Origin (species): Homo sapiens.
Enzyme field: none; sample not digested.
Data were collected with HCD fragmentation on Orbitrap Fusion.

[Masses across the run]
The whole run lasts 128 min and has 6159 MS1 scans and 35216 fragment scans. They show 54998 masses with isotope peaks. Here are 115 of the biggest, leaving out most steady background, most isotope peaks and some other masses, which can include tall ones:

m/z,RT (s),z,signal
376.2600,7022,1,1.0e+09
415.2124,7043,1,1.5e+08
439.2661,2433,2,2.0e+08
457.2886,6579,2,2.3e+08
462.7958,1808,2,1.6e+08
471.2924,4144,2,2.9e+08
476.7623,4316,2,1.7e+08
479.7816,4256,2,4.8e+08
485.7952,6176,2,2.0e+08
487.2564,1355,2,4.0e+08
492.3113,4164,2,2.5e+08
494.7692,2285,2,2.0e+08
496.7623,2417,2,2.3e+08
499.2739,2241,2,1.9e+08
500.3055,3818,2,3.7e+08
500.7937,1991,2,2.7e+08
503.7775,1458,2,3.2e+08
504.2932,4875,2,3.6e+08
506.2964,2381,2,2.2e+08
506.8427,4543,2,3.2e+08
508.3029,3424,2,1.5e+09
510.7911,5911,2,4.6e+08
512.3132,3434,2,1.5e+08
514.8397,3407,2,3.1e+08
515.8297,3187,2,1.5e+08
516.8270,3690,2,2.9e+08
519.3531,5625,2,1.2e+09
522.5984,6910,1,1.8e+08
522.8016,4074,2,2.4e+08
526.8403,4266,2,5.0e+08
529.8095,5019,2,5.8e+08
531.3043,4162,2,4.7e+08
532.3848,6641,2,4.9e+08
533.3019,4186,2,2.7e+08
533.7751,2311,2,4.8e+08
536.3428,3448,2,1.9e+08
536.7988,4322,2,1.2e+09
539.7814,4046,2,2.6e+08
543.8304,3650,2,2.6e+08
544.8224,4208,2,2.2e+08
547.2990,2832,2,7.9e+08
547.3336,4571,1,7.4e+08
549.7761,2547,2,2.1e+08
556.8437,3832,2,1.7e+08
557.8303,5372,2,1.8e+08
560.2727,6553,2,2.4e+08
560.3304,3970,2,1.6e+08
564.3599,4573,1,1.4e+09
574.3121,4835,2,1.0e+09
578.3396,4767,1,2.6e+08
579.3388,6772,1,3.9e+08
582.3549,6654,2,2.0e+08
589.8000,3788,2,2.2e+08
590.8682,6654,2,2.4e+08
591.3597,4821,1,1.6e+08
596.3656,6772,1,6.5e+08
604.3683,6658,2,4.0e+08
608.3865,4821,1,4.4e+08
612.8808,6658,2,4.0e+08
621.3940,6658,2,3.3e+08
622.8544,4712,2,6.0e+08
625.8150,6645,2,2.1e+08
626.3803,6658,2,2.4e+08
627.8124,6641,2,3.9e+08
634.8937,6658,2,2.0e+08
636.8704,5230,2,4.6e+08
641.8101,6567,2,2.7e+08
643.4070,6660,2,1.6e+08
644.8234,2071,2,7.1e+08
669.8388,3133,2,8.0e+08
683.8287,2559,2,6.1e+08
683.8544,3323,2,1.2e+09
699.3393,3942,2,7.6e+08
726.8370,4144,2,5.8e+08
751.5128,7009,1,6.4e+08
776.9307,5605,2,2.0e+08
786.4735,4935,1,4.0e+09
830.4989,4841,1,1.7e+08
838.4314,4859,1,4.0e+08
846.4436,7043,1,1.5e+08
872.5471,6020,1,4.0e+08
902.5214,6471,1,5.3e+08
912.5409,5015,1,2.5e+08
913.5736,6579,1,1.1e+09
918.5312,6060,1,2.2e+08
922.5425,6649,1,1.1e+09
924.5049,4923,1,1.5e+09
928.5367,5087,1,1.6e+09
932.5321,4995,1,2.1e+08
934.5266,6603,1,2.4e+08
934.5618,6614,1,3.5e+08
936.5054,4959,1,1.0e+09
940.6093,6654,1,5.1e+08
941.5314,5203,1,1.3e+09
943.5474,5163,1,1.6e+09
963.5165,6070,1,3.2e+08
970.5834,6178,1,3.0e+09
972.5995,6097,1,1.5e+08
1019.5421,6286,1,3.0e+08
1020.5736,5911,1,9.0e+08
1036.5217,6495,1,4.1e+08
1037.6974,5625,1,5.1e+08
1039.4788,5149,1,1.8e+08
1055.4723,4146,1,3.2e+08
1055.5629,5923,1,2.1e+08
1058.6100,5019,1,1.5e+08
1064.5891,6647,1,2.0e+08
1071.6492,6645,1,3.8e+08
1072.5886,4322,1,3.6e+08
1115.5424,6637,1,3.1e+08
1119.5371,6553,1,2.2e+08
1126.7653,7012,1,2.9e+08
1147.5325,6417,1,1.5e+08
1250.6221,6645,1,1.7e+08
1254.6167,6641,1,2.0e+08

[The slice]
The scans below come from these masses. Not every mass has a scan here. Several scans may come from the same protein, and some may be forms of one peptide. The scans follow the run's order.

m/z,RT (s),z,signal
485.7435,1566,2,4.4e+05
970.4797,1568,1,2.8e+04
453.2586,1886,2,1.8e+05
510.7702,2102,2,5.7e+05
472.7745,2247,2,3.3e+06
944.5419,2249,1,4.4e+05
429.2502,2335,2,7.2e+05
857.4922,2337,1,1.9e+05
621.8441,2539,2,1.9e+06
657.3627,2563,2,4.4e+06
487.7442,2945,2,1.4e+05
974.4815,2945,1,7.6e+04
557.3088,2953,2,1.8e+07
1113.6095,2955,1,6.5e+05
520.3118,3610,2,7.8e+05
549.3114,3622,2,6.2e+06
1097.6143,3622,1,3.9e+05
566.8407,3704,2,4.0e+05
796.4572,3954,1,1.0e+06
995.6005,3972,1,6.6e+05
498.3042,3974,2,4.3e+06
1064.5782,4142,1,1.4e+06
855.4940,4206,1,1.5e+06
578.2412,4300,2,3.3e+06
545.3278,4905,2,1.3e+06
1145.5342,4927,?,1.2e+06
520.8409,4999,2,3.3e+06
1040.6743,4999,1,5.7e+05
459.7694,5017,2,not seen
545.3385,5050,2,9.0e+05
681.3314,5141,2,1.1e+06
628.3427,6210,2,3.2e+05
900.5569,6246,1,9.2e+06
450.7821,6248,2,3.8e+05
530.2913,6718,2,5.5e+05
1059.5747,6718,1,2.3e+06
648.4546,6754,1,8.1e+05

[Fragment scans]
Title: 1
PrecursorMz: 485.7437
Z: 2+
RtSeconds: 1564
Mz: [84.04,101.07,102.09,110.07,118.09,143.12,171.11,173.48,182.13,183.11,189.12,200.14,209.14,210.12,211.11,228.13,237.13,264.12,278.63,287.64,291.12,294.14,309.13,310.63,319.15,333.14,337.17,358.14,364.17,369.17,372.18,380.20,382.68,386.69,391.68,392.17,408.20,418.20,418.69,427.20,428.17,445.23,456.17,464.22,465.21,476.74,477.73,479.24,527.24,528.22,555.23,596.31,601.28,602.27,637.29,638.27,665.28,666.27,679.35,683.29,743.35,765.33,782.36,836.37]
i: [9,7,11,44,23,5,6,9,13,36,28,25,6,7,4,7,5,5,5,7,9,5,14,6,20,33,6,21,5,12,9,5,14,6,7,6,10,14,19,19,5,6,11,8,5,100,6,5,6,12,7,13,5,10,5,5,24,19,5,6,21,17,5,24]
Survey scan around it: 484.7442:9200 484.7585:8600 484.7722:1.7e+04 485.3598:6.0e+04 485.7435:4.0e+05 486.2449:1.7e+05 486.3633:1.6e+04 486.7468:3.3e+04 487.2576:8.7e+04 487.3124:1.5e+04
Labelled peaks: y1+ +V 118.09; y2+ +A 189.12; y6+ 596.31; y7+ +M[Oxidation] 743.35; y7++ 372.18; b2+ +QV 228.13; b6+ 683.29; b7+ +V 782.36; b7++ 391.68; b8++ +A 427.20; y2-H2O+ 171.11; y7-CH4SO+ 679.35; b2-H2O+ 210.12; b2-NH3+ 211.11; b3-NH3+ 358.14; b5-H2O+ 528.22; b6-H2O+ 665.28; b6-NH3+ 666.27; b6-H2O++ 333.14; b7-NH3+ 765.33; b7-H2O++ 382.68; b8-NH3+ 836.37; b8-H2O++ 418.20; b8-NH3++ 418.69; a1+ 101.07; a2+ 200.14; p-H2O++ 476.74; HV-CO internal 209.14; HV internal 237.13; GNH internal 309.13; GNHV internal 408.20; M[Oxidation]GNH internal 456.17; imm(Q-NH3) 84.04; imm(H) 110.07
Hits: {"QVM[Oxidation]GNHVAV": 0.99}
Source protein: Fumarate hydratase, mitochondrial (FH, P07954)

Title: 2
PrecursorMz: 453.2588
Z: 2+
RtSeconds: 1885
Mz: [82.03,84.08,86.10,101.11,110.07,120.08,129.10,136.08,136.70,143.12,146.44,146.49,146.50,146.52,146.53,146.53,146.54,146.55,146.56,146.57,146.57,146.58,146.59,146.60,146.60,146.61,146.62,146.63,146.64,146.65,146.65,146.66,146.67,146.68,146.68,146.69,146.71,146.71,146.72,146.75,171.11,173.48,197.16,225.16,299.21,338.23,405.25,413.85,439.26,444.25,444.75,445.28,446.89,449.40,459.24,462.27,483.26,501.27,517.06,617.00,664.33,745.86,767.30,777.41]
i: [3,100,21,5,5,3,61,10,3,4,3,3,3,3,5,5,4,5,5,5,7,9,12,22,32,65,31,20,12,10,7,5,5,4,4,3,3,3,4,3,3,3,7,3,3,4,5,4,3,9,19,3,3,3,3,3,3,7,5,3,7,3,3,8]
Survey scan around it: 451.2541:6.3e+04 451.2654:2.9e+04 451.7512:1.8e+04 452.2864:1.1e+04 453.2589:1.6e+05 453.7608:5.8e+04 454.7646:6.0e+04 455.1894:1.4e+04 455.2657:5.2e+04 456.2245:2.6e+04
Labelled peaks: y5+ 444.25; y6+ +G 501.27; y7+ +Y 664.33; y8+ +L 777.41; b3+ +KLY 405.25; b4+ +G 462.27; y6-H2O+ 483.26; b2-NH3+ 225.16; a1+ 101.11; p-NH3++ 444.75; imm(K-NH3) 84.08; imm(L/I) 86.10; imm(Y) 136.08
Hits: {"KLYGLGPSA": 0.70, "KLYQKPE": 0.25}
Source protein: Voltage-dependent L-type calcium channel subunit alpha-1F (CACNA1F, O60840), if the peptide is right

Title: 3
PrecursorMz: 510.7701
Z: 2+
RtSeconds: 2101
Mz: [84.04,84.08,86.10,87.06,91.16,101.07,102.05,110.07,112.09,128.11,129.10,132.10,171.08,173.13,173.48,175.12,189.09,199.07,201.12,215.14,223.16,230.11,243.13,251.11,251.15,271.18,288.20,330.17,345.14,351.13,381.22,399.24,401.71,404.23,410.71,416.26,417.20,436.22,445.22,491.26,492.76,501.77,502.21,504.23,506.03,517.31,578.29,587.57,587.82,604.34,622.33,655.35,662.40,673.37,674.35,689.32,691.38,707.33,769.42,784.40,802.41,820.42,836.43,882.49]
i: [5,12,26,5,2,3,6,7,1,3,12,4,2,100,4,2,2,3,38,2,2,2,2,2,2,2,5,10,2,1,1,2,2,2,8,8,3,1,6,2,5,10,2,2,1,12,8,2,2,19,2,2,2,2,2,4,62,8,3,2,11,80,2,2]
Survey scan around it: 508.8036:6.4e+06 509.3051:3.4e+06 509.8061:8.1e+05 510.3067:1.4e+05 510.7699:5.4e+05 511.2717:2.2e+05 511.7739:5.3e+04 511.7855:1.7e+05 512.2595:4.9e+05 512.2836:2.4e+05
Labelled peaks: y1+ +L 132.10; y2+ +R 288.20; y3+ +Q 416.26; y4+ +T 517.31; y5+ +S 604.34; y6+ +S 691.38; y7+ +E 820.42; y7++ 410.71; b2+ +SL 201.12; b3+ +E 330.17; b4+ +S 417.20; b5+ +S 504.23; b8++ +TQR 445.22; y2-NH3+ 271.18; y3-NH3+ 399.24; y6-H2O+ 673.37; y6-NH3+ 674.35; y7-H2O+ 802.41; y7-H2O++ 401.71; b8-H2O++ 436.22; a2+ 173.13; p-H2O++ 501.77; ST-H2O internal 171.08; ST internal 189.09; LE-CO internal 215.14; TQ internal 230.11; LE internal 243.13; imm(E-H2O) 84.04; imm(L/I) 86.10; imm(Q) 101.07; imm(E) 102.05; imm(R-NH3) 112.09
Hits: {"SLESSTQRL": 0.99}
Source protein: Glutamine and serine-rich protein 1 (QSER1, Q2KHR3)

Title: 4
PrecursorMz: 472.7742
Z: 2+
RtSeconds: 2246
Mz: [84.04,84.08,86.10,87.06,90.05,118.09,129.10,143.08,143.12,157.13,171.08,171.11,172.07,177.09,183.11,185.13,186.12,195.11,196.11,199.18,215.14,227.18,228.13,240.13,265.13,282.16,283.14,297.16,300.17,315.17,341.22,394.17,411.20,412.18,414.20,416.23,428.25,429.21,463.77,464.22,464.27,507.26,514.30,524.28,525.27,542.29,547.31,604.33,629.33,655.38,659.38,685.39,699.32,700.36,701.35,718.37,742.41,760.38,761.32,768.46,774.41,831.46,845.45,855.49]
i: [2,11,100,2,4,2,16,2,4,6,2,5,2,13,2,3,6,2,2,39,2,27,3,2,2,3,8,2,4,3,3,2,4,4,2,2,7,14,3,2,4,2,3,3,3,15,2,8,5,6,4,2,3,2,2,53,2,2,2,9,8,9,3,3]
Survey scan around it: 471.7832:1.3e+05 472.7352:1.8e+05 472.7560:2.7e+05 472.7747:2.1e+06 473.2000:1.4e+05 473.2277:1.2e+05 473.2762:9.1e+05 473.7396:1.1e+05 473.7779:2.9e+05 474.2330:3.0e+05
Labelled peaks: y1+ +A 90.05; y2+ +S 177.09; y5+ +KEI 547.31; y6+ +G 604.33; y7+ +N 718.37; y8+ +L 831.46; y8++ 416.23; b2+ +IL 227.18; b3+ +N 341.22; b6+ +GKE 655.38; b7+ +I 768.46; b8+ +S 855.49; b8++ 428.25; y7-H2O+ 700.36; y7-NH3+ 701.35; a2+ 199.18; p-H2O++ 463.77; p-NH3++ 464.27; NG internal 172.07; GK internal 186.12; LN internal 228.13; GKE-H2O internal 297.16; NGK internal 300.17; GKE internal 315.17; NGKE internal 429.21; imm(E-H2O) 84.04; imm(K-NH3) 84.08; imm(L/I) 86.10; imm(N) 87.06
Hits: {"ILNGKEISA": 0.99}
Source protein: C-1-tetrahydrofolate synthase, cytoplasmic (MTHFD1, P11586)

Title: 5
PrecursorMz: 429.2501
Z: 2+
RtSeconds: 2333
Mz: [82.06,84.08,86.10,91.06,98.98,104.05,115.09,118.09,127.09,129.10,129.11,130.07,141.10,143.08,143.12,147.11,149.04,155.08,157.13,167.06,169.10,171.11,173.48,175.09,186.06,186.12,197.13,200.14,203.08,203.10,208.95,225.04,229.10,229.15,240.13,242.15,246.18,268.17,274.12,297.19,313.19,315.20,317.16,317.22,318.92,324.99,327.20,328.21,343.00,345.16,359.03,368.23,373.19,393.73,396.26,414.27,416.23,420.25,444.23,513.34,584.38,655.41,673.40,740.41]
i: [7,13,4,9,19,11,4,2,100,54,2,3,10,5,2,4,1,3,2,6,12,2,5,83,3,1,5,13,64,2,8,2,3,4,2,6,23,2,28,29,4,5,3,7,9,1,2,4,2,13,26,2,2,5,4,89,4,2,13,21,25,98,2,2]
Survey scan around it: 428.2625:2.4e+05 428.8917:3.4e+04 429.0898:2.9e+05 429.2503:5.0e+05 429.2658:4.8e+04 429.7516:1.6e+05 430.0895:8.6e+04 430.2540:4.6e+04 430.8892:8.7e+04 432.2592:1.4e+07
Labelled peaks: y1+ +V 118.09; y2+ +K 246.18; y3+ +A 317.22; y4+ +P 414.27; y5+ +V 513.34; y6+ +A 584.38; y7+ +A 655.41; y7++ 328.21; y8++ +M 393.73; b2+ +AM 203.08; b3+ +A 274.12; b4+ +A 345.16; b5+ +V 444.23; b8+ +PAK 740.41; y2-NH3+ 229.15; y4-H2O+ 396.26; a2+ 175.09; a4+ 317.16; a5+ 416.23; p-H2O++ 420.25; AA-CO internal 115.09; PA-CO internal 141.10; AA internal 143.08; AV-CO internal 143.12; PA internal 169.10; AV internal 171.11; VP internal 197.13; AK internal 200.14; AAV internal 242.15; AVP internal 268.17; PAK internal 297.19; MAAV internal 373.19; imm(K-NH3) 84.08; imm(M) 104.05
Hits: {"AMAAVPAKV": 0.99}
Source protein: Protein diaphanous homolog 1 (DIAPH1, O60610)

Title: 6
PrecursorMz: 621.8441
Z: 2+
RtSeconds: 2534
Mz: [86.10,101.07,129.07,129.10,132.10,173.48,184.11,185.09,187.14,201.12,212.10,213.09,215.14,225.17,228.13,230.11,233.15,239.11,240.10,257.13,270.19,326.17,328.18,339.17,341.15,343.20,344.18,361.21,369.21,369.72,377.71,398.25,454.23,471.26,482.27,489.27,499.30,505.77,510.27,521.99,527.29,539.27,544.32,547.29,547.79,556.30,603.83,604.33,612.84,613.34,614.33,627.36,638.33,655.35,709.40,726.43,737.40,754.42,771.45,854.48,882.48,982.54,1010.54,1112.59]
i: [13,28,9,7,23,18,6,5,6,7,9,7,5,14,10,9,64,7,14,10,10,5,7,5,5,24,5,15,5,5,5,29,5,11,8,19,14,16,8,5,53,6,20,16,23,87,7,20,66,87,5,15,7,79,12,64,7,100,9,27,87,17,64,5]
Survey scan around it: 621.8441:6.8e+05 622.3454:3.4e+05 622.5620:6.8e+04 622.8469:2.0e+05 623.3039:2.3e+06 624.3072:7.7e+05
Labelled peaks: y1+ +L 132.10; y2+ +T 233.15; y3+ +Q 361.21; y4+ +Q 489.27; b2+ +RI 270.19; b3+ +Q 398.25; b4+ +E 527.29; b5+ +Q 655.35; b5++ 328.18; b6+ +V 754.42; b6++ 377.71; b7+ +Q 882.48; b8+ +Q 1010.54; b8++ 505.77; b9++ +T 556.30; y2-H2O+ 215.14; y3-H2O+ 343.20; y3-NH3+ 344.18; y4-H2O+ 471.26; b4-NH3+ 510.27; b5-NH3+ 638.33; b6-NH3+ 737.40; b9-H2O++ 547.29; a4+ 499.30; a5+ 627.36; a6+ 726.43; a7+ 854.48; a8+ 982.54; p-H2O++ 612.84; QT-H2O internal 212.10; QV internal 228.13; QT internal 230.11; QQ internal 257.13; imm(L/I) 86.10; imm(Q) 101.07; p-H2O++ 13C 613.34
Hits: {"RIQEQVQQTL": 0.99}
Source protein: Plakophilin-2 (PKP2, Q99959)

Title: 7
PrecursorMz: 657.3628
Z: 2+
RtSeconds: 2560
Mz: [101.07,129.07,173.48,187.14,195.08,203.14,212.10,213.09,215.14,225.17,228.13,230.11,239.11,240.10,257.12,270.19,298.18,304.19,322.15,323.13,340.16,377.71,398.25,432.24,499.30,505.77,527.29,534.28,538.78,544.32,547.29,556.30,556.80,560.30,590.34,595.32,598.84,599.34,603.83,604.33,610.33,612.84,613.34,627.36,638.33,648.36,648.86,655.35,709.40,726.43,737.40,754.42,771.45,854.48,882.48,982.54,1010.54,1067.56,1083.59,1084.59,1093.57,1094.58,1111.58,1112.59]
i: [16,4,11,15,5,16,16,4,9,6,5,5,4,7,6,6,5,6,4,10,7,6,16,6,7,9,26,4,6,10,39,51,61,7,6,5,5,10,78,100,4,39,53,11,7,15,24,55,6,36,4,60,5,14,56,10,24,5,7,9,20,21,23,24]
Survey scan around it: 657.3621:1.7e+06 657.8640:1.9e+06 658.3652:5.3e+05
Relative to scan 6, the neutral mass is about 71.04 Da heavier. Recurring here: scan 6's b4+, b5+, b6+, b6++, b7+, b8+, b8++ and b9++. Shifted by that mass: that scan's y1+ to 203.14 (y2+ here), y2+ to 304.19 (y3+ here), y3+ to 432.24 (y4+ here), y4+ to 560.30 (y5+ here).
Labelled peaks: y2+ +LA 203.14; y3+ +T 304.19; y4+ +Q 432.24; y5+ +Q 560.30; b2+ +RI 270.19; b3+ +Q 398.25; b4+ +E 527.29; b5+ +Q 655.35; b6+ +V 754.42; b6++ 377.71; b7+ +Q 882.48; b8+ +Q 1010.54; b8++ 505.77; b9+ +T 1111.58; b9++ 556.30; b10++ +L 612.84; b5-NH3+ 638.33; b6-NH3+ 737.40; b9-H2O+ 1093.57; b9-H2O++ 547.29; b10-H2O++ 603.83; a4+ 499.30; a5+ 627.36; a6+ 726.43; a7+ 854.48; a8+ 982.54; a9+ 1083.59; p-H2O++ 648.36; TL-CO internal 187.14; QT-H2O internal 212.10; TL internal 215.14; QV internal 228.13; QT internal 230.11; QQ internal 257.12; imm(Q) 101.07; b9++ 13C 556.80; b10-H2O++ 13C 604.33; b10++ 13C 613.34; a9+ 13C 1084.59; b9-H2O+ 13C 1094.58; b9+ 13C 1112.59
Hits: {"RIQEQVQQTLA": 0.99}
Source protein: Plakophilin-2 (PKP2, Q99959)

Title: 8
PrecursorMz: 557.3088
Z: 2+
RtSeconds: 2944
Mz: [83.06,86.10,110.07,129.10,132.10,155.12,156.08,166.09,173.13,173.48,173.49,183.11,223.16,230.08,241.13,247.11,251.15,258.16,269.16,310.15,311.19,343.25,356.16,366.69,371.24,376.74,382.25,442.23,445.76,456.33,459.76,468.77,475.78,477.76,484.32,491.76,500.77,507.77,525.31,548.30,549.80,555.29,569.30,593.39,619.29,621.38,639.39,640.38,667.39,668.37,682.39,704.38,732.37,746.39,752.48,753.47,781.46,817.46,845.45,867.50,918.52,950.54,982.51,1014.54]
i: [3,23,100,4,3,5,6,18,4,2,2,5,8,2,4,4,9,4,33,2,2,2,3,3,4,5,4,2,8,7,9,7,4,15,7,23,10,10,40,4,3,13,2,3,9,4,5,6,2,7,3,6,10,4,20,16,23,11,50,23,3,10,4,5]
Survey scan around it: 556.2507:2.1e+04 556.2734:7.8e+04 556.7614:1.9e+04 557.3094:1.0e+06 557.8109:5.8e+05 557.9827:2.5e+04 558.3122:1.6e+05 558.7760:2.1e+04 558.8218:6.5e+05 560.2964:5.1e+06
Labelled peaks: y1+ +I 132.10; y2+ +H 269.16; y3+ +L 382.25; y6+ +TRI 752.48; y6++ 376.74; y7+ +D 867.50; y8+ +M[Oxidation] 1014.54; y8++ 507.77; b2+ +VM[Oxidation] 247.11; b5+ +DTR 619.29; b5++ 310.15; b6+ +I 732.37; b6++ 366.69; b7+ +L 845.45; b8+ +H 982.51; b8++ 491.76; y2-H2O+ 251.15; y8-CH4SO+ 950.54; y8-CH4SO++ 475.78; b2-CH4SO+ 183.11; b5-CH4SO+ 555.29; b6-CH4SO+ 668.37; b7-CH4SO+ 781.46; b8-CH4SO+ 918.52; a6+ 704.38; a7+ 817.46; p-CH4SO++ 525.31; p-H2O++ 548.30; TR internal 258.16; TRI internal 371.24; TRIL internal 484.32; imm(L/I) 86.10; imm(H) 110.07
Hits: {"VM[Oxidation]DTRILHI": 0.99}
Source protein: Cyclic AMP-dependent transcription factor ATF-6 alpha (ATF6, P18850)

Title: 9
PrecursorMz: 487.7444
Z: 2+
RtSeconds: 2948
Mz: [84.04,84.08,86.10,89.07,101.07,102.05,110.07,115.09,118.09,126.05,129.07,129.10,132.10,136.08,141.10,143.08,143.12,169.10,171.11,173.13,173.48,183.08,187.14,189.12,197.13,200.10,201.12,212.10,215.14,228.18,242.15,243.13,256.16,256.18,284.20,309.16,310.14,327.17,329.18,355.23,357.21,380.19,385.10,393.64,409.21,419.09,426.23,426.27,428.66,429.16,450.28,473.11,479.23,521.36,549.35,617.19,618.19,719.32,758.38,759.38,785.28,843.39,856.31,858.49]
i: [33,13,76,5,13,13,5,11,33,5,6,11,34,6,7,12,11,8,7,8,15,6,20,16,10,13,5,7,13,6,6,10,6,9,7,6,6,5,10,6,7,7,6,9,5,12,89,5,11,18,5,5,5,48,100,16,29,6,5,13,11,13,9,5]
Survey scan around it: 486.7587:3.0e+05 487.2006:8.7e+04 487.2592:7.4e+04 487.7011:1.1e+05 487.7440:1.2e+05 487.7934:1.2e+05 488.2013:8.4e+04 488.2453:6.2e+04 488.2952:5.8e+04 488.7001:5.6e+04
Labelled peaks: y1+ +L 132.10; y6+ 719.32; b2+ +AA 143.08; b3+ +L 256.16; b8+ 843.39; y2-H2O+ 242.15; y2-NH3+ 243.13; a2+ 115.09; p-NH3++ 479.23; imm(E-H2O) 84.04; imm(L/I) 86.10; imm(Q) 101.07; imm(E) 102.05
Hits: {"AALSENEQL": 0.85}
Source protein: Cyclic AMP-dependent transcription factor ATF-6 alpha (ATF6, P18850)
Another precursor seems to contribute: RVPPVPPNV (2+, m/z 487.79): y1+ 118.09; b2+ 256.18; y3+ 329.18; y4+ 426.23; b4+ 450.28; b5+ 549.35

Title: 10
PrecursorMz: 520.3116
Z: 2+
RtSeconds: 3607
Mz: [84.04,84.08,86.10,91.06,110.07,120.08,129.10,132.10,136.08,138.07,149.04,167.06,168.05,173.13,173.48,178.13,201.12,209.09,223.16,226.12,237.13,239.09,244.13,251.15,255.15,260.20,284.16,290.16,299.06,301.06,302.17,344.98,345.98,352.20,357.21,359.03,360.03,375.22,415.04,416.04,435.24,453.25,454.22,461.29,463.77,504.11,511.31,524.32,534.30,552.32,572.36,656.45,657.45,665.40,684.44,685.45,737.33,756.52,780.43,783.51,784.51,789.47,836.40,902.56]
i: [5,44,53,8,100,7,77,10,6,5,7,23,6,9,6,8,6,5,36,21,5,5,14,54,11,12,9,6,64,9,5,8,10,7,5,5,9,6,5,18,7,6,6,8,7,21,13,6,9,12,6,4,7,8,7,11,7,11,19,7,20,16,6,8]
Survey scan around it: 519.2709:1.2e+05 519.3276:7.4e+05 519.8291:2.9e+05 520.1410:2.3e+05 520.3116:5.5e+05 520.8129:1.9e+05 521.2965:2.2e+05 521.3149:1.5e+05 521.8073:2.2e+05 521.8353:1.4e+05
Labelled peaks: y1+ +L 132.10; y2+ +K 260.20; y3+ +D 375.22; y7+ 789.47; y8+ +L 902.56; b2+ +HL 251.15; b3+ +T 352.20; b4+ +T 453.25; b5+ +V 552.32; b6+ +L 665.40; b7+ +D 780.43; y3-H2O+ 357.21; b4-H2O+ 435.24; b5-H2O+ 534.30; a2+ 223.16; a5+ 524.32; p-H2O++ 511.31; TV-CO internal 173.13; TV internal 201.12; DK internal 244.13; TTV-H2O internal 284.16; TTV internal 302.17; imm(K-NH3) 84.08; imm(L/I) 86.10; imm(H) 110.07
Hits: {"HLTTVLDKL": 0.99}
Source protein: Origin recognition complex subunit 3 (ORC3, Q9UBD5)

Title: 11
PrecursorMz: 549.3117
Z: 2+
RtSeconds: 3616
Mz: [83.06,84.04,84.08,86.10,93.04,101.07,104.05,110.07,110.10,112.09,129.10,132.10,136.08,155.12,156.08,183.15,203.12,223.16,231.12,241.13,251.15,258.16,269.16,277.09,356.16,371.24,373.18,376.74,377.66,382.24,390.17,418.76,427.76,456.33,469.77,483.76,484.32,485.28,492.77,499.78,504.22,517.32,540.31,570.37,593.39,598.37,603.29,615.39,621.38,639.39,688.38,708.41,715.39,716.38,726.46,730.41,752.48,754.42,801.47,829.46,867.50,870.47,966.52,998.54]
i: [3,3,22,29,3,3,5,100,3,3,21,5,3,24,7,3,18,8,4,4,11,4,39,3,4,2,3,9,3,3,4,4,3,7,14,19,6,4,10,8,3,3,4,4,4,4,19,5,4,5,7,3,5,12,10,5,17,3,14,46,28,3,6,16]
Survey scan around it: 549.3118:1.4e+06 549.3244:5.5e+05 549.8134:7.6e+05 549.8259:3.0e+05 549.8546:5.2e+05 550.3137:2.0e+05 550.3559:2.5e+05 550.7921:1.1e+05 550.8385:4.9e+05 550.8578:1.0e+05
Compared with scan 8, the neutral mass is about 15.99 Da lighter. Shared peaks include scan 8's y1+, y2+, y3+, y6+, y6++ and y7+. Shifted by that mass: scan 8's b2+ to 231.12, b5+ to 603.29, b6+ to 716.38, b7+ to 829.46, b8+ to 966.52.
Labelled peaks: y1+ +I 132.10; y2+ +H 269.16; y3+ +L 382.24; y6+ +TRI 752.48; y6++ 376.74; y7+ +D 867.50; y8+ +M 998.54; y8++ 499.78; b2+ +VM 231.12; b5+ +DTR 603.29; b6+ +I 716.38; b7+ +L 829.46; b8+ +H 966.52; b8++ 483.76; y2-H2O+ 251.15; a2+ 203.12; a6+ 688.38; a7+ 801.47; p-H2O++ 540.31; TR internal 258.16; TRI internal 371.24; DTR internal 373.18; TRIL internal 484.32; MDTR internal 504.22; imm(L/I) 86.10; imm(M) 104.05; imm(H) 110.07; imm(R-NH3) 112.09
Hits: {"VMDTRILHI": 0.99}
Source protein: Cyclic AMP-dependent transcription factor ATF-6 alpha (ATF6, P18850)

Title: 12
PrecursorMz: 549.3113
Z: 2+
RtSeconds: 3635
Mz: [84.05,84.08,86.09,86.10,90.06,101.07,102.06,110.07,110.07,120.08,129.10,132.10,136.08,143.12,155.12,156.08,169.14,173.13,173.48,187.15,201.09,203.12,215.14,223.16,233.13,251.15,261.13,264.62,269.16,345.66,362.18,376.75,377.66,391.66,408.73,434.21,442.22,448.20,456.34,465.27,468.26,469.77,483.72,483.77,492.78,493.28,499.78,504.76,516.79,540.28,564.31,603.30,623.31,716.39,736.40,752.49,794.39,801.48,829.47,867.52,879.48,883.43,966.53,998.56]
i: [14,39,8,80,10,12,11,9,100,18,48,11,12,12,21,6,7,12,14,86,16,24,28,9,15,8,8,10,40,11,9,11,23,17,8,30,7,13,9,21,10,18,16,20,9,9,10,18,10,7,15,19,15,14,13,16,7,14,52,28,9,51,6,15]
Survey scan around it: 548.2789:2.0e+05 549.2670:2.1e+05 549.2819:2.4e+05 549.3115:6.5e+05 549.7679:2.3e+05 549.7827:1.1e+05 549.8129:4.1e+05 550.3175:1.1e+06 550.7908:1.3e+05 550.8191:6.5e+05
The same precursor as scan 11 and at about the same time. Recurring here: that scan's b8++, y1+, y2+, y6+, y6++, y7+, y8+ and y8++.
Labelled peaks: y1+ +I 132.10; y2+ +H 269.16; y6+ 752.49; y6++ 376.75; y7+ +D 867.52; y8+ +M 998.56; y8++ 499.78; b5+ 603.30; b6+ +I 716.39; b7+ +L 829.47; b8+ +H 966.53; b8++ 483.77; y2-H2O+ 251.15; a2+ 203.12; a7+ 801.48; imm(L/I) 86.10; imm(H) 110.07
Hits: {"VMDTRILHI": 0.99}
Source protein: Cyclic AMP-dependent transcription factor ATF-6 alpha (ATF6, P18850)
Another precursor seems to contribute: TLM[Oxidation]IKFEEA (2+, m/z 549.28): y1+ 90.06; b2+ 215.14; b3+ 362.18; y5+ 623.31; y6+ 736.40; b7+ 879.48; y7+ 883.43

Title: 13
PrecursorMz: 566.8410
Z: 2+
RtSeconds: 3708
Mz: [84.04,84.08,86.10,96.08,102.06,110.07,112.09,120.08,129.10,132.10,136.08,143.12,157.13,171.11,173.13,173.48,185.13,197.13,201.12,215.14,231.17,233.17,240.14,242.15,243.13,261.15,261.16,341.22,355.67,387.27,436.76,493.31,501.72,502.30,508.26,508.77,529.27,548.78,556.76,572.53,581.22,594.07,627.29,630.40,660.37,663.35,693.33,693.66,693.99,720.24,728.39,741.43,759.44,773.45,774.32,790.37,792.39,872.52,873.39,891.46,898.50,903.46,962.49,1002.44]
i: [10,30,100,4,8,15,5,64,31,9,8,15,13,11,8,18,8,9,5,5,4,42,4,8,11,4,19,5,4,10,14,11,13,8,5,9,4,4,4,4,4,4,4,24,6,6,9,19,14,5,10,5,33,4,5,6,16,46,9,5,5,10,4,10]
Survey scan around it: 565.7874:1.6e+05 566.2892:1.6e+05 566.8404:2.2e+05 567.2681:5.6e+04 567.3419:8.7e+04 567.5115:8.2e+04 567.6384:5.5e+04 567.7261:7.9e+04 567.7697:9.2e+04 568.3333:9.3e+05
Labelled peaks: y2+ +LV 231.17; y3+ +R 387.27; y4+ +D 502.30; y5+ +K 630.40; y6+ +E 759.44; y7+ +L 872.52; y7++ 436.76; y8++ +L 493.31; b2+ +FL 261.16; y6-H2O+ 741.43; b6-H2O+ 728.39; a2+ 233.17; LE-CO internal 215.14; LE internal 243.13; EKDR internal 529.27; imm(E-H2O) 84.04; imm(K-NH3) 84.08; imm(L/I) 86.10; imm(E) 102.06; imm(R-NH3) 112.09; imm(F) 120.08
Hits: {"FLLEKDRLV": 0.99}
Source protein: THO complex subunit 3 (THOC3, Q96J01)

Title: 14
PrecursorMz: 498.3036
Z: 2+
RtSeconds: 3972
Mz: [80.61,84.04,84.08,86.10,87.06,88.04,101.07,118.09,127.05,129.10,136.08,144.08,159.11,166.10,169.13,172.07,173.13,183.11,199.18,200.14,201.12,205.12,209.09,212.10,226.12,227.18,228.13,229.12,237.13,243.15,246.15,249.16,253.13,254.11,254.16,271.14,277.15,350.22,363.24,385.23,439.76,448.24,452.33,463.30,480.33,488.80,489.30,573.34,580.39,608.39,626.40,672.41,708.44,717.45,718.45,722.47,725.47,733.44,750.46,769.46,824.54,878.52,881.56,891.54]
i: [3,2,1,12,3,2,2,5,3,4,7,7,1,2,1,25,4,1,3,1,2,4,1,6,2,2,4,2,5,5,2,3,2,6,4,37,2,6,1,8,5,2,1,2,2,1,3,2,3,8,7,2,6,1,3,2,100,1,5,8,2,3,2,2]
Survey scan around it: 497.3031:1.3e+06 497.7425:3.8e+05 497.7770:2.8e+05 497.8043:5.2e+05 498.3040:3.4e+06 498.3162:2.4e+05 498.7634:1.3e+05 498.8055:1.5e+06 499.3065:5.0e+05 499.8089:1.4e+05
Labelled peaks: y1+ +V 118.09; y2+ +Q 246.15; y6+ 725.47; y6++ 363.24; y7+ +V 824.54; y8+ +G 881.56; b2+ +NG 172.07; b3+ +V 271.14; b7+ 750.46; b8+ +Q 878.52; b8++ 439.76; y2-H2O+ 228.13; y2-NH3+ 229.12; y6-NH3+ 708.44; b3-H2O+ 253.13; b3-NH3+ 254.11; b7-NH3+ 733.44; a1+ 87.06; a2+ 144.08; a3+ 243.15; a7+ 722.47; p-H2O++ 489.30; LL-CO internal 199.18; LL internal 227.18; PR internal 254.16; PRLL internal 480.33; PRLLQ internal 608.39; imm(Q-NH3) 84.04; imm(L/I) 86.10; imm(Q) 101.07
Hits: {"NGVPRLLQV": 0.99}
Source protein: Plakophilin-2 (PKP2, Q99959)

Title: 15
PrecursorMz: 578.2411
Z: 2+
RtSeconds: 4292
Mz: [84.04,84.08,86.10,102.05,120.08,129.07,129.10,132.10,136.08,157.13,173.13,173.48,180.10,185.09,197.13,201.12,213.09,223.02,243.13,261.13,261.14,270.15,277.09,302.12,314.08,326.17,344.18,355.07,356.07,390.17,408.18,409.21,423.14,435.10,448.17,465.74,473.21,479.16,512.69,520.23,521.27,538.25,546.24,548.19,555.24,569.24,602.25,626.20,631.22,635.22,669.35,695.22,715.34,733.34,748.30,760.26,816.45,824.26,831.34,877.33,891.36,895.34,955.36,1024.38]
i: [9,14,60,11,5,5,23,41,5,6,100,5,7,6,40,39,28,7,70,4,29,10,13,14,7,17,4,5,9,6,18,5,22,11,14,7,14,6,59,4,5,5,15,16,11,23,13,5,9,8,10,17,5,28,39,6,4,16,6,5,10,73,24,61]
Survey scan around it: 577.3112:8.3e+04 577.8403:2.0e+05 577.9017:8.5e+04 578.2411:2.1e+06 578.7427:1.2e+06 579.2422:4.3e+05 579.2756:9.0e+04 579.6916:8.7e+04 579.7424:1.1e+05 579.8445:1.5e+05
Labelled peaks: no ion series assigned
Hits: not identified

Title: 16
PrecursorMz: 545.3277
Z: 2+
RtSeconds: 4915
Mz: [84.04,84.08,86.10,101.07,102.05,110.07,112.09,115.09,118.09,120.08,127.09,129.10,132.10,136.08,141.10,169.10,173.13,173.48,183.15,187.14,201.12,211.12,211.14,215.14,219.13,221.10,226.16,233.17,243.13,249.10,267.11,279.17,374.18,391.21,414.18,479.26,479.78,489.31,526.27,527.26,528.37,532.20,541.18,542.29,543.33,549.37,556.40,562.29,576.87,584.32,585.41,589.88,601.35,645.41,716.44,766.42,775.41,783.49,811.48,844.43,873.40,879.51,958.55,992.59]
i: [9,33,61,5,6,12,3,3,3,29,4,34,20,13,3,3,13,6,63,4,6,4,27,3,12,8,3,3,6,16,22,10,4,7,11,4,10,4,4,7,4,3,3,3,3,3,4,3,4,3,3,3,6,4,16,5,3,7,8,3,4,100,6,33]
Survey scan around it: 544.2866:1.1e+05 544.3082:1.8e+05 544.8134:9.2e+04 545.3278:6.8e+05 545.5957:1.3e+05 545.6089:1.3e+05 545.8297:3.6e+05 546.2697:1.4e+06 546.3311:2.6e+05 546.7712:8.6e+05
Labelled peaks: y1+ +L 132.10; y2+ +F 279.17; y4+ +PI 489.31; y5+ +R 645.41; y6+ +A 716.44; y7+ +Y 879.51; y8+ +L 992.59; b2+ +PL 211.14; b5+ +YAR 601.35; b7+ +PI 811.48; b8+ +F 958.55; b8++ 479.78; b5-NH3+ 584.32; a2+ 183.15; a7+ 783.49; YAR internal 391.21; imm(L/I) 86.10; imm(R-NH3) 112.09; imm(F) 120.08; imm(Y) 136.08
Hits: {"PLYARPIFL": 0.99}
Source protein: Long-chain fatty acid transport protein 4 (SLC27A4, Q6P1M0)

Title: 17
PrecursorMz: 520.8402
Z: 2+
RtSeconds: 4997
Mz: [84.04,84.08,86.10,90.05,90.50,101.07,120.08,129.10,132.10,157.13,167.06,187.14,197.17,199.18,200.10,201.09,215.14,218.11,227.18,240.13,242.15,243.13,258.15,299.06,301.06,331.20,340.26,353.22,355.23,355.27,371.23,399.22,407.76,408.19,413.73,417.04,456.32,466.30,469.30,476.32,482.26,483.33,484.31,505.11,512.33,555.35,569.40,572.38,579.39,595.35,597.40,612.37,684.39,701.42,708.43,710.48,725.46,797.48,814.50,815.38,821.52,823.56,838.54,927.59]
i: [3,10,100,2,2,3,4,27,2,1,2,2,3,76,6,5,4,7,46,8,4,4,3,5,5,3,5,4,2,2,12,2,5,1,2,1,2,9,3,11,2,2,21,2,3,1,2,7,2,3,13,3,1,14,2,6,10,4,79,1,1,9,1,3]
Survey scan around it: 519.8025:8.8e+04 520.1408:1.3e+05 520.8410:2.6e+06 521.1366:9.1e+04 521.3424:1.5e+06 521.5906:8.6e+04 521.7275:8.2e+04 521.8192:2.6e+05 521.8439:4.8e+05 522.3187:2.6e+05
Labelled peaks: y1+ +A 90.05; y2+ +Q 218.11; y3+ +L 331.20; y5+ +KI 572.38; y6+ +E 701.42; y7+ +L 814.50; y7++ 407.76; y8+ +I 927.59; b2+ +LI 227.18; b3+ +L 340.26; b4+ +E 469.30; b5+ +K 597.40; b6+ +I 710.48; b7+ +L 823.56; b8++ +Q 476.32; y2-H2O+ 200.10; y2-NH3+ 201.09; y5-NH3+ 555.35; y6-NH3+ 684.39; y7-NH3+ 797.48; b5-H2O+ 579.39; a2+ 199.18; a5+ 569.40; p-NH3++ 512.33; LE-CO internal 215.14; EK-H2O internal 240.13; LQ internal 242.15; LE internal 243.13; EK internal 258.15; LEK-H2O internal 353.22; ILQ internal 355.23; KIL internal 355.27; LEK internal 371.23; KILQ internal 483.33; ILEK internal 484.31; imm(E-H2O) 84.04; imm(K-NH3) 84.08; imm(L/I) 86.10; imm(Q) 101.07
Hits: {"LILEKILQA": 0.99}
Source protein: LIM domain-containing protein ajuba (AJUBA, Q96IF1)

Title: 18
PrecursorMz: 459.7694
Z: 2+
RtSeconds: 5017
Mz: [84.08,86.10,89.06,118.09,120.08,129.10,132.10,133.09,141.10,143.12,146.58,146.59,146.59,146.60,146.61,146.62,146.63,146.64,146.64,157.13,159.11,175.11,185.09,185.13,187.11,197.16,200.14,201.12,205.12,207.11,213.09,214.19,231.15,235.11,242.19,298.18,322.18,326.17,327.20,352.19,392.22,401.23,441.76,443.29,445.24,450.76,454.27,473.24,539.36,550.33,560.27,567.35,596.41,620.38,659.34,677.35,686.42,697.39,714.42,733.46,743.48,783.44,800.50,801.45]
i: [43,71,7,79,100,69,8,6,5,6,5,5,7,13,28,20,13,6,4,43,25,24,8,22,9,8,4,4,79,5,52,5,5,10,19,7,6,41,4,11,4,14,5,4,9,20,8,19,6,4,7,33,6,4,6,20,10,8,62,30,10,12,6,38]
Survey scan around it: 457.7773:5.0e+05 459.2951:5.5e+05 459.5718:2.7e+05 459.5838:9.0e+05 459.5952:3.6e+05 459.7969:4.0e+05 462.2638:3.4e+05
Labelled peaks: y1+ +V 118.09; y2+ +S 205.12; y3+ +F 352.19; y6+ +PDI 677.35; b2+ +KL 242.19; b4+ +PD 454.27; b5+ +I 567.35; b6+ +F 714.42; b7+ +S 801.45; b7++ 401.23; y2-H2O+ 187.11; y6-H2O+ 659.34; b5-NH3+ 550.33; b6-NH3+ 697.39; b7-H2O+ 783.44; b7-H2O++ 392.22; a2+ 214.19; a5+ 539.36; a6+ 686.42; p-H2O++ 450.76; PD-CO internal 185.09; FS-CO internal 207.11; PD internal 213.09; FS internal 235.11; LPD internal 326.17; PDIF internal 473.24; PDIFS internal 560.27; imm(K-NH3) 84.08; imm(L/I) 86.10; imm(F) 120.08
Hits: {"KLPDIFSV": 0.65, "KLPDLFSV": 0.30}
Source protein: E3 ubiquitin-protein ligase TRIP12 (TRIP12, Q14669) (or a close relative)

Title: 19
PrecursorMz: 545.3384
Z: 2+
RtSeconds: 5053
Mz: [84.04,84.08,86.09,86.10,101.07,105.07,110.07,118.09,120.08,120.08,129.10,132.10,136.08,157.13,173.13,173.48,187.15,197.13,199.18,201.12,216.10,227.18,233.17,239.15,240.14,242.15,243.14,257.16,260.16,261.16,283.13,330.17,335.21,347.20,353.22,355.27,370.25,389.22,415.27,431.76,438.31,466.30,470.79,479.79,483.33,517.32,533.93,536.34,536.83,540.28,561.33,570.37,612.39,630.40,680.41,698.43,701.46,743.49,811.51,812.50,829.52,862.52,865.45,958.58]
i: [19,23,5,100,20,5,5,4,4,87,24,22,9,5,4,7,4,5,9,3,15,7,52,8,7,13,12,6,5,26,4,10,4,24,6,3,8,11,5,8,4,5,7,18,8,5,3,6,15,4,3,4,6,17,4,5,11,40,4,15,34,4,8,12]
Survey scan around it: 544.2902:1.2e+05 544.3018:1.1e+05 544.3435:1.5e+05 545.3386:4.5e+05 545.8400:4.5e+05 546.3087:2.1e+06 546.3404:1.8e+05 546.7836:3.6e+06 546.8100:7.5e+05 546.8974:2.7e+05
Labelled peaks: y1+ +L 132.10; y2+ +Q 260.16; y3+ +S 347.20; y6+ +KLI 701.46; y7+ +Q 829.52; y7++ 415.27; b2+ +FL 261.16; b3+ +Q 389.22; b4+ +K 517.32; b5+ +L 630.40; b6+ +I 743.49; b8+ +SQ 958.58; b8++ 479.79; y2-H2O+ 242.15; y2-NH3+ 243.14; y3-NH3+ 330.17; y7-H2O+ 811.51; b5-H2O+ 612.39; b8-H2O++ 470.79; a2+ 233.17; p-H2O++ 536.34; p-NH3++ 536.83; IS-CO internal 173.13; LI-CO internal 199.18; IS internal 201.12; SQ internal 216.10; LI internal 227.18; QK internal 257.16; KLI internal 355.27; LQK internal 370.25; LQKL internal 483.33; imm(Q-NH3) 84.04; imm(K-NH3) 84.08; imm(L/I) 86.10; imm(Q) 101.07; imm(F) 120.08
Hits: {"FLQKLISQL": 0.99}
Source protein: Origin recognition complex subunit 3 (ORC3, Q9UBD5)

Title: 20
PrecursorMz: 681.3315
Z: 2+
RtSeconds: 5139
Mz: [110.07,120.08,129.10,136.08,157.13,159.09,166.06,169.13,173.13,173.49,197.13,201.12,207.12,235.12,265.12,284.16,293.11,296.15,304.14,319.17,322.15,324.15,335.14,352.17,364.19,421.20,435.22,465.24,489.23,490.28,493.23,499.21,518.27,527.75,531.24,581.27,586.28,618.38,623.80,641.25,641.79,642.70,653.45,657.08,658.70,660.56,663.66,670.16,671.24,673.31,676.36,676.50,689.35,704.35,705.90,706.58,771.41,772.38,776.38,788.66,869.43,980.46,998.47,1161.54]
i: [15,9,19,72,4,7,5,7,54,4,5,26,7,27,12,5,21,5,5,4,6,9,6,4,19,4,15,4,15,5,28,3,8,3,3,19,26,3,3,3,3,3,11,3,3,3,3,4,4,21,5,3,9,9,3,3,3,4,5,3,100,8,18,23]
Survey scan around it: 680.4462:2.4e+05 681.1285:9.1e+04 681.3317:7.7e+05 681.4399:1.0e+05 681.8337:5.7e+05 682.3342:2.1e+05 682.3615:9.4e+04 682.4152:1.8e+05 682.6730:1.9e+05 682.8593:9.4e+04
Labelled peaks: y2+ +WF 352.17; y3+ +H 489.23; y4+ +P 586.28; y5+ +S 673.31; y6+ +V 772.38; y7+ +P 869.43; y7++ 435.22; y8+ +E 998.47; y9+ +Y 1161.54; y9++ 581.27; b2+ +SL 201.12; b3+ +Y 364.19; b4+ +E 493.23; b6+ +PV 689.35; b7+ +S 776.38; y8-H2O+ 980.46; a2+ 173.13; a4+ 465.24; PV-CO internal 169.13; PV internal 197.13; PH-CO internal 207.12; PH internal 235.12; YE-CO internal 265.12; PVS internal 284.16; YE internal 293.11; HW-CO internal 296.15; SPH-H2O internal 304.14; SPH internal 322.15; HW internal 324.15; PHW internal 421.20; PVSPH internal 518.27; PVSPHW internal 704.35; imm(H) 110.07; imm(F) 120.08; imm(Y) 136.08; imm(W) 159.09
Hits: {"SLYEPVSPHWF": 0.99}
Source protein: Triacylglycerol hydrolase DDHD2 (DDHD2, O94830)

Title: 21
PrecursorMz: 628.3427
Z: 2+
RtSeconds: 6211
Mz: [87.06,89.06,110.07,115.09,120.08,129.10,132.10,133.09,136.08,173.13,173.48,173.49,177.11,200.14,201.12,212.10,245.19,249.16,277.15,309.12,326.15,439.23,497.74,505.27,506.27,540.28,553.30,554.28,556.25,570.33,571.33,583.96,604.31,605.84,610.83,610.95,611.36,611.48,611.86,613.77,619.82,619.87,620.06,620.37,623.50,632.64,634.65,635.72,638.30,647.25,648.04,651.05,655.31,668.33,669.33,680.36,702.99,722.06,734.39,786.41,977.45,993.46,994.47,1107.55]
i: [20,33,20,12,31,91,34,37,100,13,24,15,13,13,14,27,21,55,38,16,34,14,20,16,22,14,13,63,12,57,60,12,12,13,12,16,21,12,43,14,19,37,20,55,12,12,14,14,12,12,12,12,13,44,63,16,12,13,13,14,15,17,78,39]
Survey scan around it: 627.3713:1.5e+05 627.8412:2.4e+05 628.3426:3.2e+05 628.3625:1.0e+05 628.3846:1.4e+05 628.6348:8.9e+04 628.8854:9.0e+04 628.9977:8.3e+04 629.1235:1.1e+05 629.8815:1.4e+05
Labelled peaks: no ion series assigned
Hits: none found

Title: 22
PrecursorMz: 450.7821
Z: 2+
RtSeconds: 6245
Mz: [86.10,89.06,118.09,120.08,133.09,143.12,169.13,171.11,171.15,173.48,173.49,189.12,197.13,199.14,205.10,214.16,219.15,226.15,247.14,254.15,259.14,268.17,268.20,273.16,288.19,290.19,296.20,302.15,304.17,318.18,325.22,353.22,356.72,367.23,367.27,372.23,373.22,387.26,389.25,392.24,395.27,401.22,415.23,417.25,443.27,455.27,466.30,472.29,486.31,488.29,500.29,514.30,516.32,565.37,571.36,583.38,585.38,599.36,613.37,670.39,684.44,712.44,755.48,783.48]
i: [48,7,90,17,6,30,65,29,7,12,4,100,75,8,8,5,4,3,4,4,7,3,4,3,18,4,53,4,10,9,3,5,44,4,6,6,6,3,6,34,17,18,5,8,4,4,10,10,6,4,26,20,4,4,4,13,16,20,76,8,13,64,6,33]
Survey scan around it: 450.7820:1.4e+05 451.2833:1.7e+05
Labelled peaks: y1+ +V 118.09; y2+ +A 189.12; y3+ +V 288.19; y4+ +V 387.26; y6+ +PV 583.38; b2+ +FG 205.10; b3+ +I 318.18; b4+ +P 415.23; b5+ +V 514.30; b6+ +V 613.37; b7+ +V 712.44; b8+ +A 783.48; y2-H2O+ 171.11; a3+ 290.19; a5+ 486.31; a6+ 585.38; a7+ 684.44; a8+ 755.48; PV-CO internal 169.13; VV-CO internal 171.15; PV internal 197.13; VV internal 199.14; GIP internal 268.17; PVV internal 296.20; GIPV internal 367.23; PVVV internal 395.27; PVVVA internal 466.30; imm(L/I) 86.10; imm(F) 120.08
Hits: {"FGIPVVVAV": 0.99}
Source protein: C-1-tetrahydrofolate synthase, cytoplasmic (MTHFD1, P11586)

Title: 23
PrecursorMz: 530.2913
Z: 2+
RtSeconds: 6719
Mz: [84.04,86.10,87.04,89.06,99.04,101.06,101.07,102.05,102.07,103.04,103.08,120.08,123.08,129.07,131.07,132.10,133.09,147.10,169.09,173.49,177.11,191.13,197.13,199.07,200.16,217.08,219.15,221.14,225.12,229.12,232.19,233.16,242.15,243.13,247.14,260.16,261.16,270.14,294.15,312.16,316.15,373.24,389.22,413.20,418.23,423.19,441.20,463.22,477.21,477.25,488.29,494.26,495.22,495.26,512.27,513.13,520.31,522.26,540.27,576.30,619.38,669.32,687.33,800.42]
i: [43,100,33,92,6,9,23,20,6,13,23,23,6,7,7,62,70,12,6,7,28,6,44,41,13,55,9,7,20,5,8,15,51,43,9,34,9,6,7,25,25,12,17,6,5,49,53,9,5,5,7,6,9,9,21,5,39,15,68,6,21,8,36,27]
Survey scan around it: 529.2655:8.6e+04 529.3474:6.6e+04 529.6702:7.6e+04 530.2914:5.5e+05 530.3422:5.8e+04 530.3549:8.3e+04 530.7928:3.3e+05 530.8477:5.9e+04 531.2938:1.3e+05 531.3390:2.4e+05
Labelled peaks: y1+ +L 132.10; y2+ +Q 260.16; y3+ +I 373.24; y4+ +F 520.31; y5+ +V 619.38; b2+ +[Gln->pyro-Glu]-QL 225.12; b3+ +S 312.16; b4+ +E 441.20; b5+ +V 540.27; b6+ +F 687.33; b7+ +I 800.42; y2-H2O+ 242.15; y2-NH3+ 243.13; b3-H2O+ 294.15; b4-H2O+ 423.19; b5-H2O+ 522.26; b6-H2O+ 669.32; a1+ 84.04; a2+ 197.13; a4+ 413.20; a5+ 512.27; SE-H2O internal 199.07; SE internal 217.08; VF-CO internal 219.15; EV internal 229.12; FI-CO internal 233.16; VF internal 247.14; FI internal 261.16; SEV internal 316.15; FIQ internal 389.22; SEVF internal 463.22; VFIQ internal 488.29; imm(L/I) 86.10; imm(Q) 101.07; imm(E) 102.05; imm(F) 120.08
Hits: {"[Gln->pyro-Glu]-QLSEVFIQL": 0.99}
Source protein: SWI/SNF-related matrix-associated actin-dependent regulator of chromatin subfamily A member 4 (SMARCA4, P51532) (or a close relative)

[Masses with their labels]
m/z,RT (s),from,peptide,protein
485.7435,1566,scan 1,QVM[Oxidation]GNHVAV,FH
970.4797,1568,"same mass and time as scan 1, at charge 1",QVM[Oxidation]GNHVAV,FH
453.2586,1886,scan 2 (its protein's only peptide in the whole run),KLYGLGPSA (uncertain),"CACNA1F, if the peptide is right (rests on one peptide)"
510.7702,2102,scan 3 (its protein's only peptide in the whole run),SLESSTQRL,QSER1 (rests on one peptide)
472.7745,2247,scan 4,ILNGKEISA,MTHFD1
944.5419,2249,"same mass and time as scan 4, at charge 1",ILNGKEISA,MTHFD1
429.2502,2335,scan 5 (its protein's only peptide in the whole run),AMAAVPAKV,DIAPH1 (rests on one peptide)
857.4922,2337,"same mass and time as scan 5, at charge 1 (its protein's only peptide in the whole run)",AMAAVPAKV,DIAPH1 (rests on one peptide)
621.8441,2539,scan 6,RIQEQVQQTL,PKP2
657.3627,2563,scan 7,RIQEQVQQTLA,PKP2
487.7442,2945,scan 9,AALSENEQL,ATF6
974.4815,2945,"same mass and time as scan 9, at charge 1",AALSENEQL,ATF6
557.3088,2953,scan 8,VM[Oxidation]DTRILHI,ATF6
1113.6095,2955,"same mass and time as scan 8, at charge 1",VM[Oxidation]DTRILHI,ATF6
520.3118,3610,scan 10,HLTTVLDKL,ORC3
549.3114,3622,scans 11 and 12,VMDTRILHI,ATF6
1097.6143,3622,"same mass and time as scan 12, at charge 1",VMDTRILHI,ATF6
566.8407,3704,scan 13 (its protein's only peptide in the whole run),FLLEKDRLV,THOC3 (rests on one peptide)
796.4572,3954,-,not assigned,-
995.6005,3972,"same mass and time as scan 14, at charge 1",NGVPRLLQV,PKP2
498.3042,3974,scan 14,NGVPRLLQV,PKP2
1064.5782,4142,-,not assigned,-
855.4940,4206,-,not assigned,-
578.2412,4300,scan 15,not assigned,-
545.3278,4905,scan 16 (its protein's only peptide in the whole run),PLYARPIFL,SLC27A4 (rests on one peptide)
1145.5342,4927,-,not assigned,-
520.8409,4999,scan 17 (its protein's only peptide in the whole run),LILEKILQA,AJUBA (rests on one peptide)
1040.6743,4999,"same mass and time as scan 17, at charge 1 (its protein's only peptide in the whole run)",LILEKILQA,AJUBA (rests on one peptide)
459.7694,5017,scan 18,KLPDIFSV (I or L uncertain),TRIP12 (or a close relative)
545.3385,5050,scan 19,FLQKLISQL,ORC3
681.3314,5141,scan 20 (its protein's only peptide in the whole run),SLYEPVSPHWF,DDHD2 (rests on one peptide)
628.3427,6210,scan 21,not assigned,-
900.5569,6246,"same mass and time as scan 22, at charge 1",FGIPVVVAV,MTHFD1
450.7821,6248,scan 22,FGIPVVVAV,MTHFD1
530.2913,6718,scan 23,[Gln->pyro-Glu]-QLSEVFIQL,SMARCA4 (or a close relative)
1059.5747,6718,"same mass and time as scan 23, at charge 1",[Gln->pyro-Glu]-QLSEVFIQL,SMARCA4 (or a close relative)
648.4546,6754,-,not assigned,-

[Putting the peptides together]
- Scans 4 and 22: 2 peptides of C-1-tetrahydrofolate synthase, cytoplasmic (MTHFD1, P11586). These scans cover residues 6-14 and 748-756 of its 935 residues.
- Scans 6, 7 and 14: 3 peptides of Plakophilin-2 (PKP2, Q99959). These scans cover residues 55-65 and 437-445 of its 881 residues.
- Scans 8, 9, 11 and 12: 2 peptides of Cyclic AMP-dependent transcription factor ATF-6 alpha (ATF6, P18850). These scans cover residues 340-348 and 620-628 of its 670 residues.
- Scans 10 and 19: 2 peptides of Origin recognition complex subunit 3 (ORC3, Q9UBD5). These scans cover residues 147-155 and 284-292 of its 711 residues.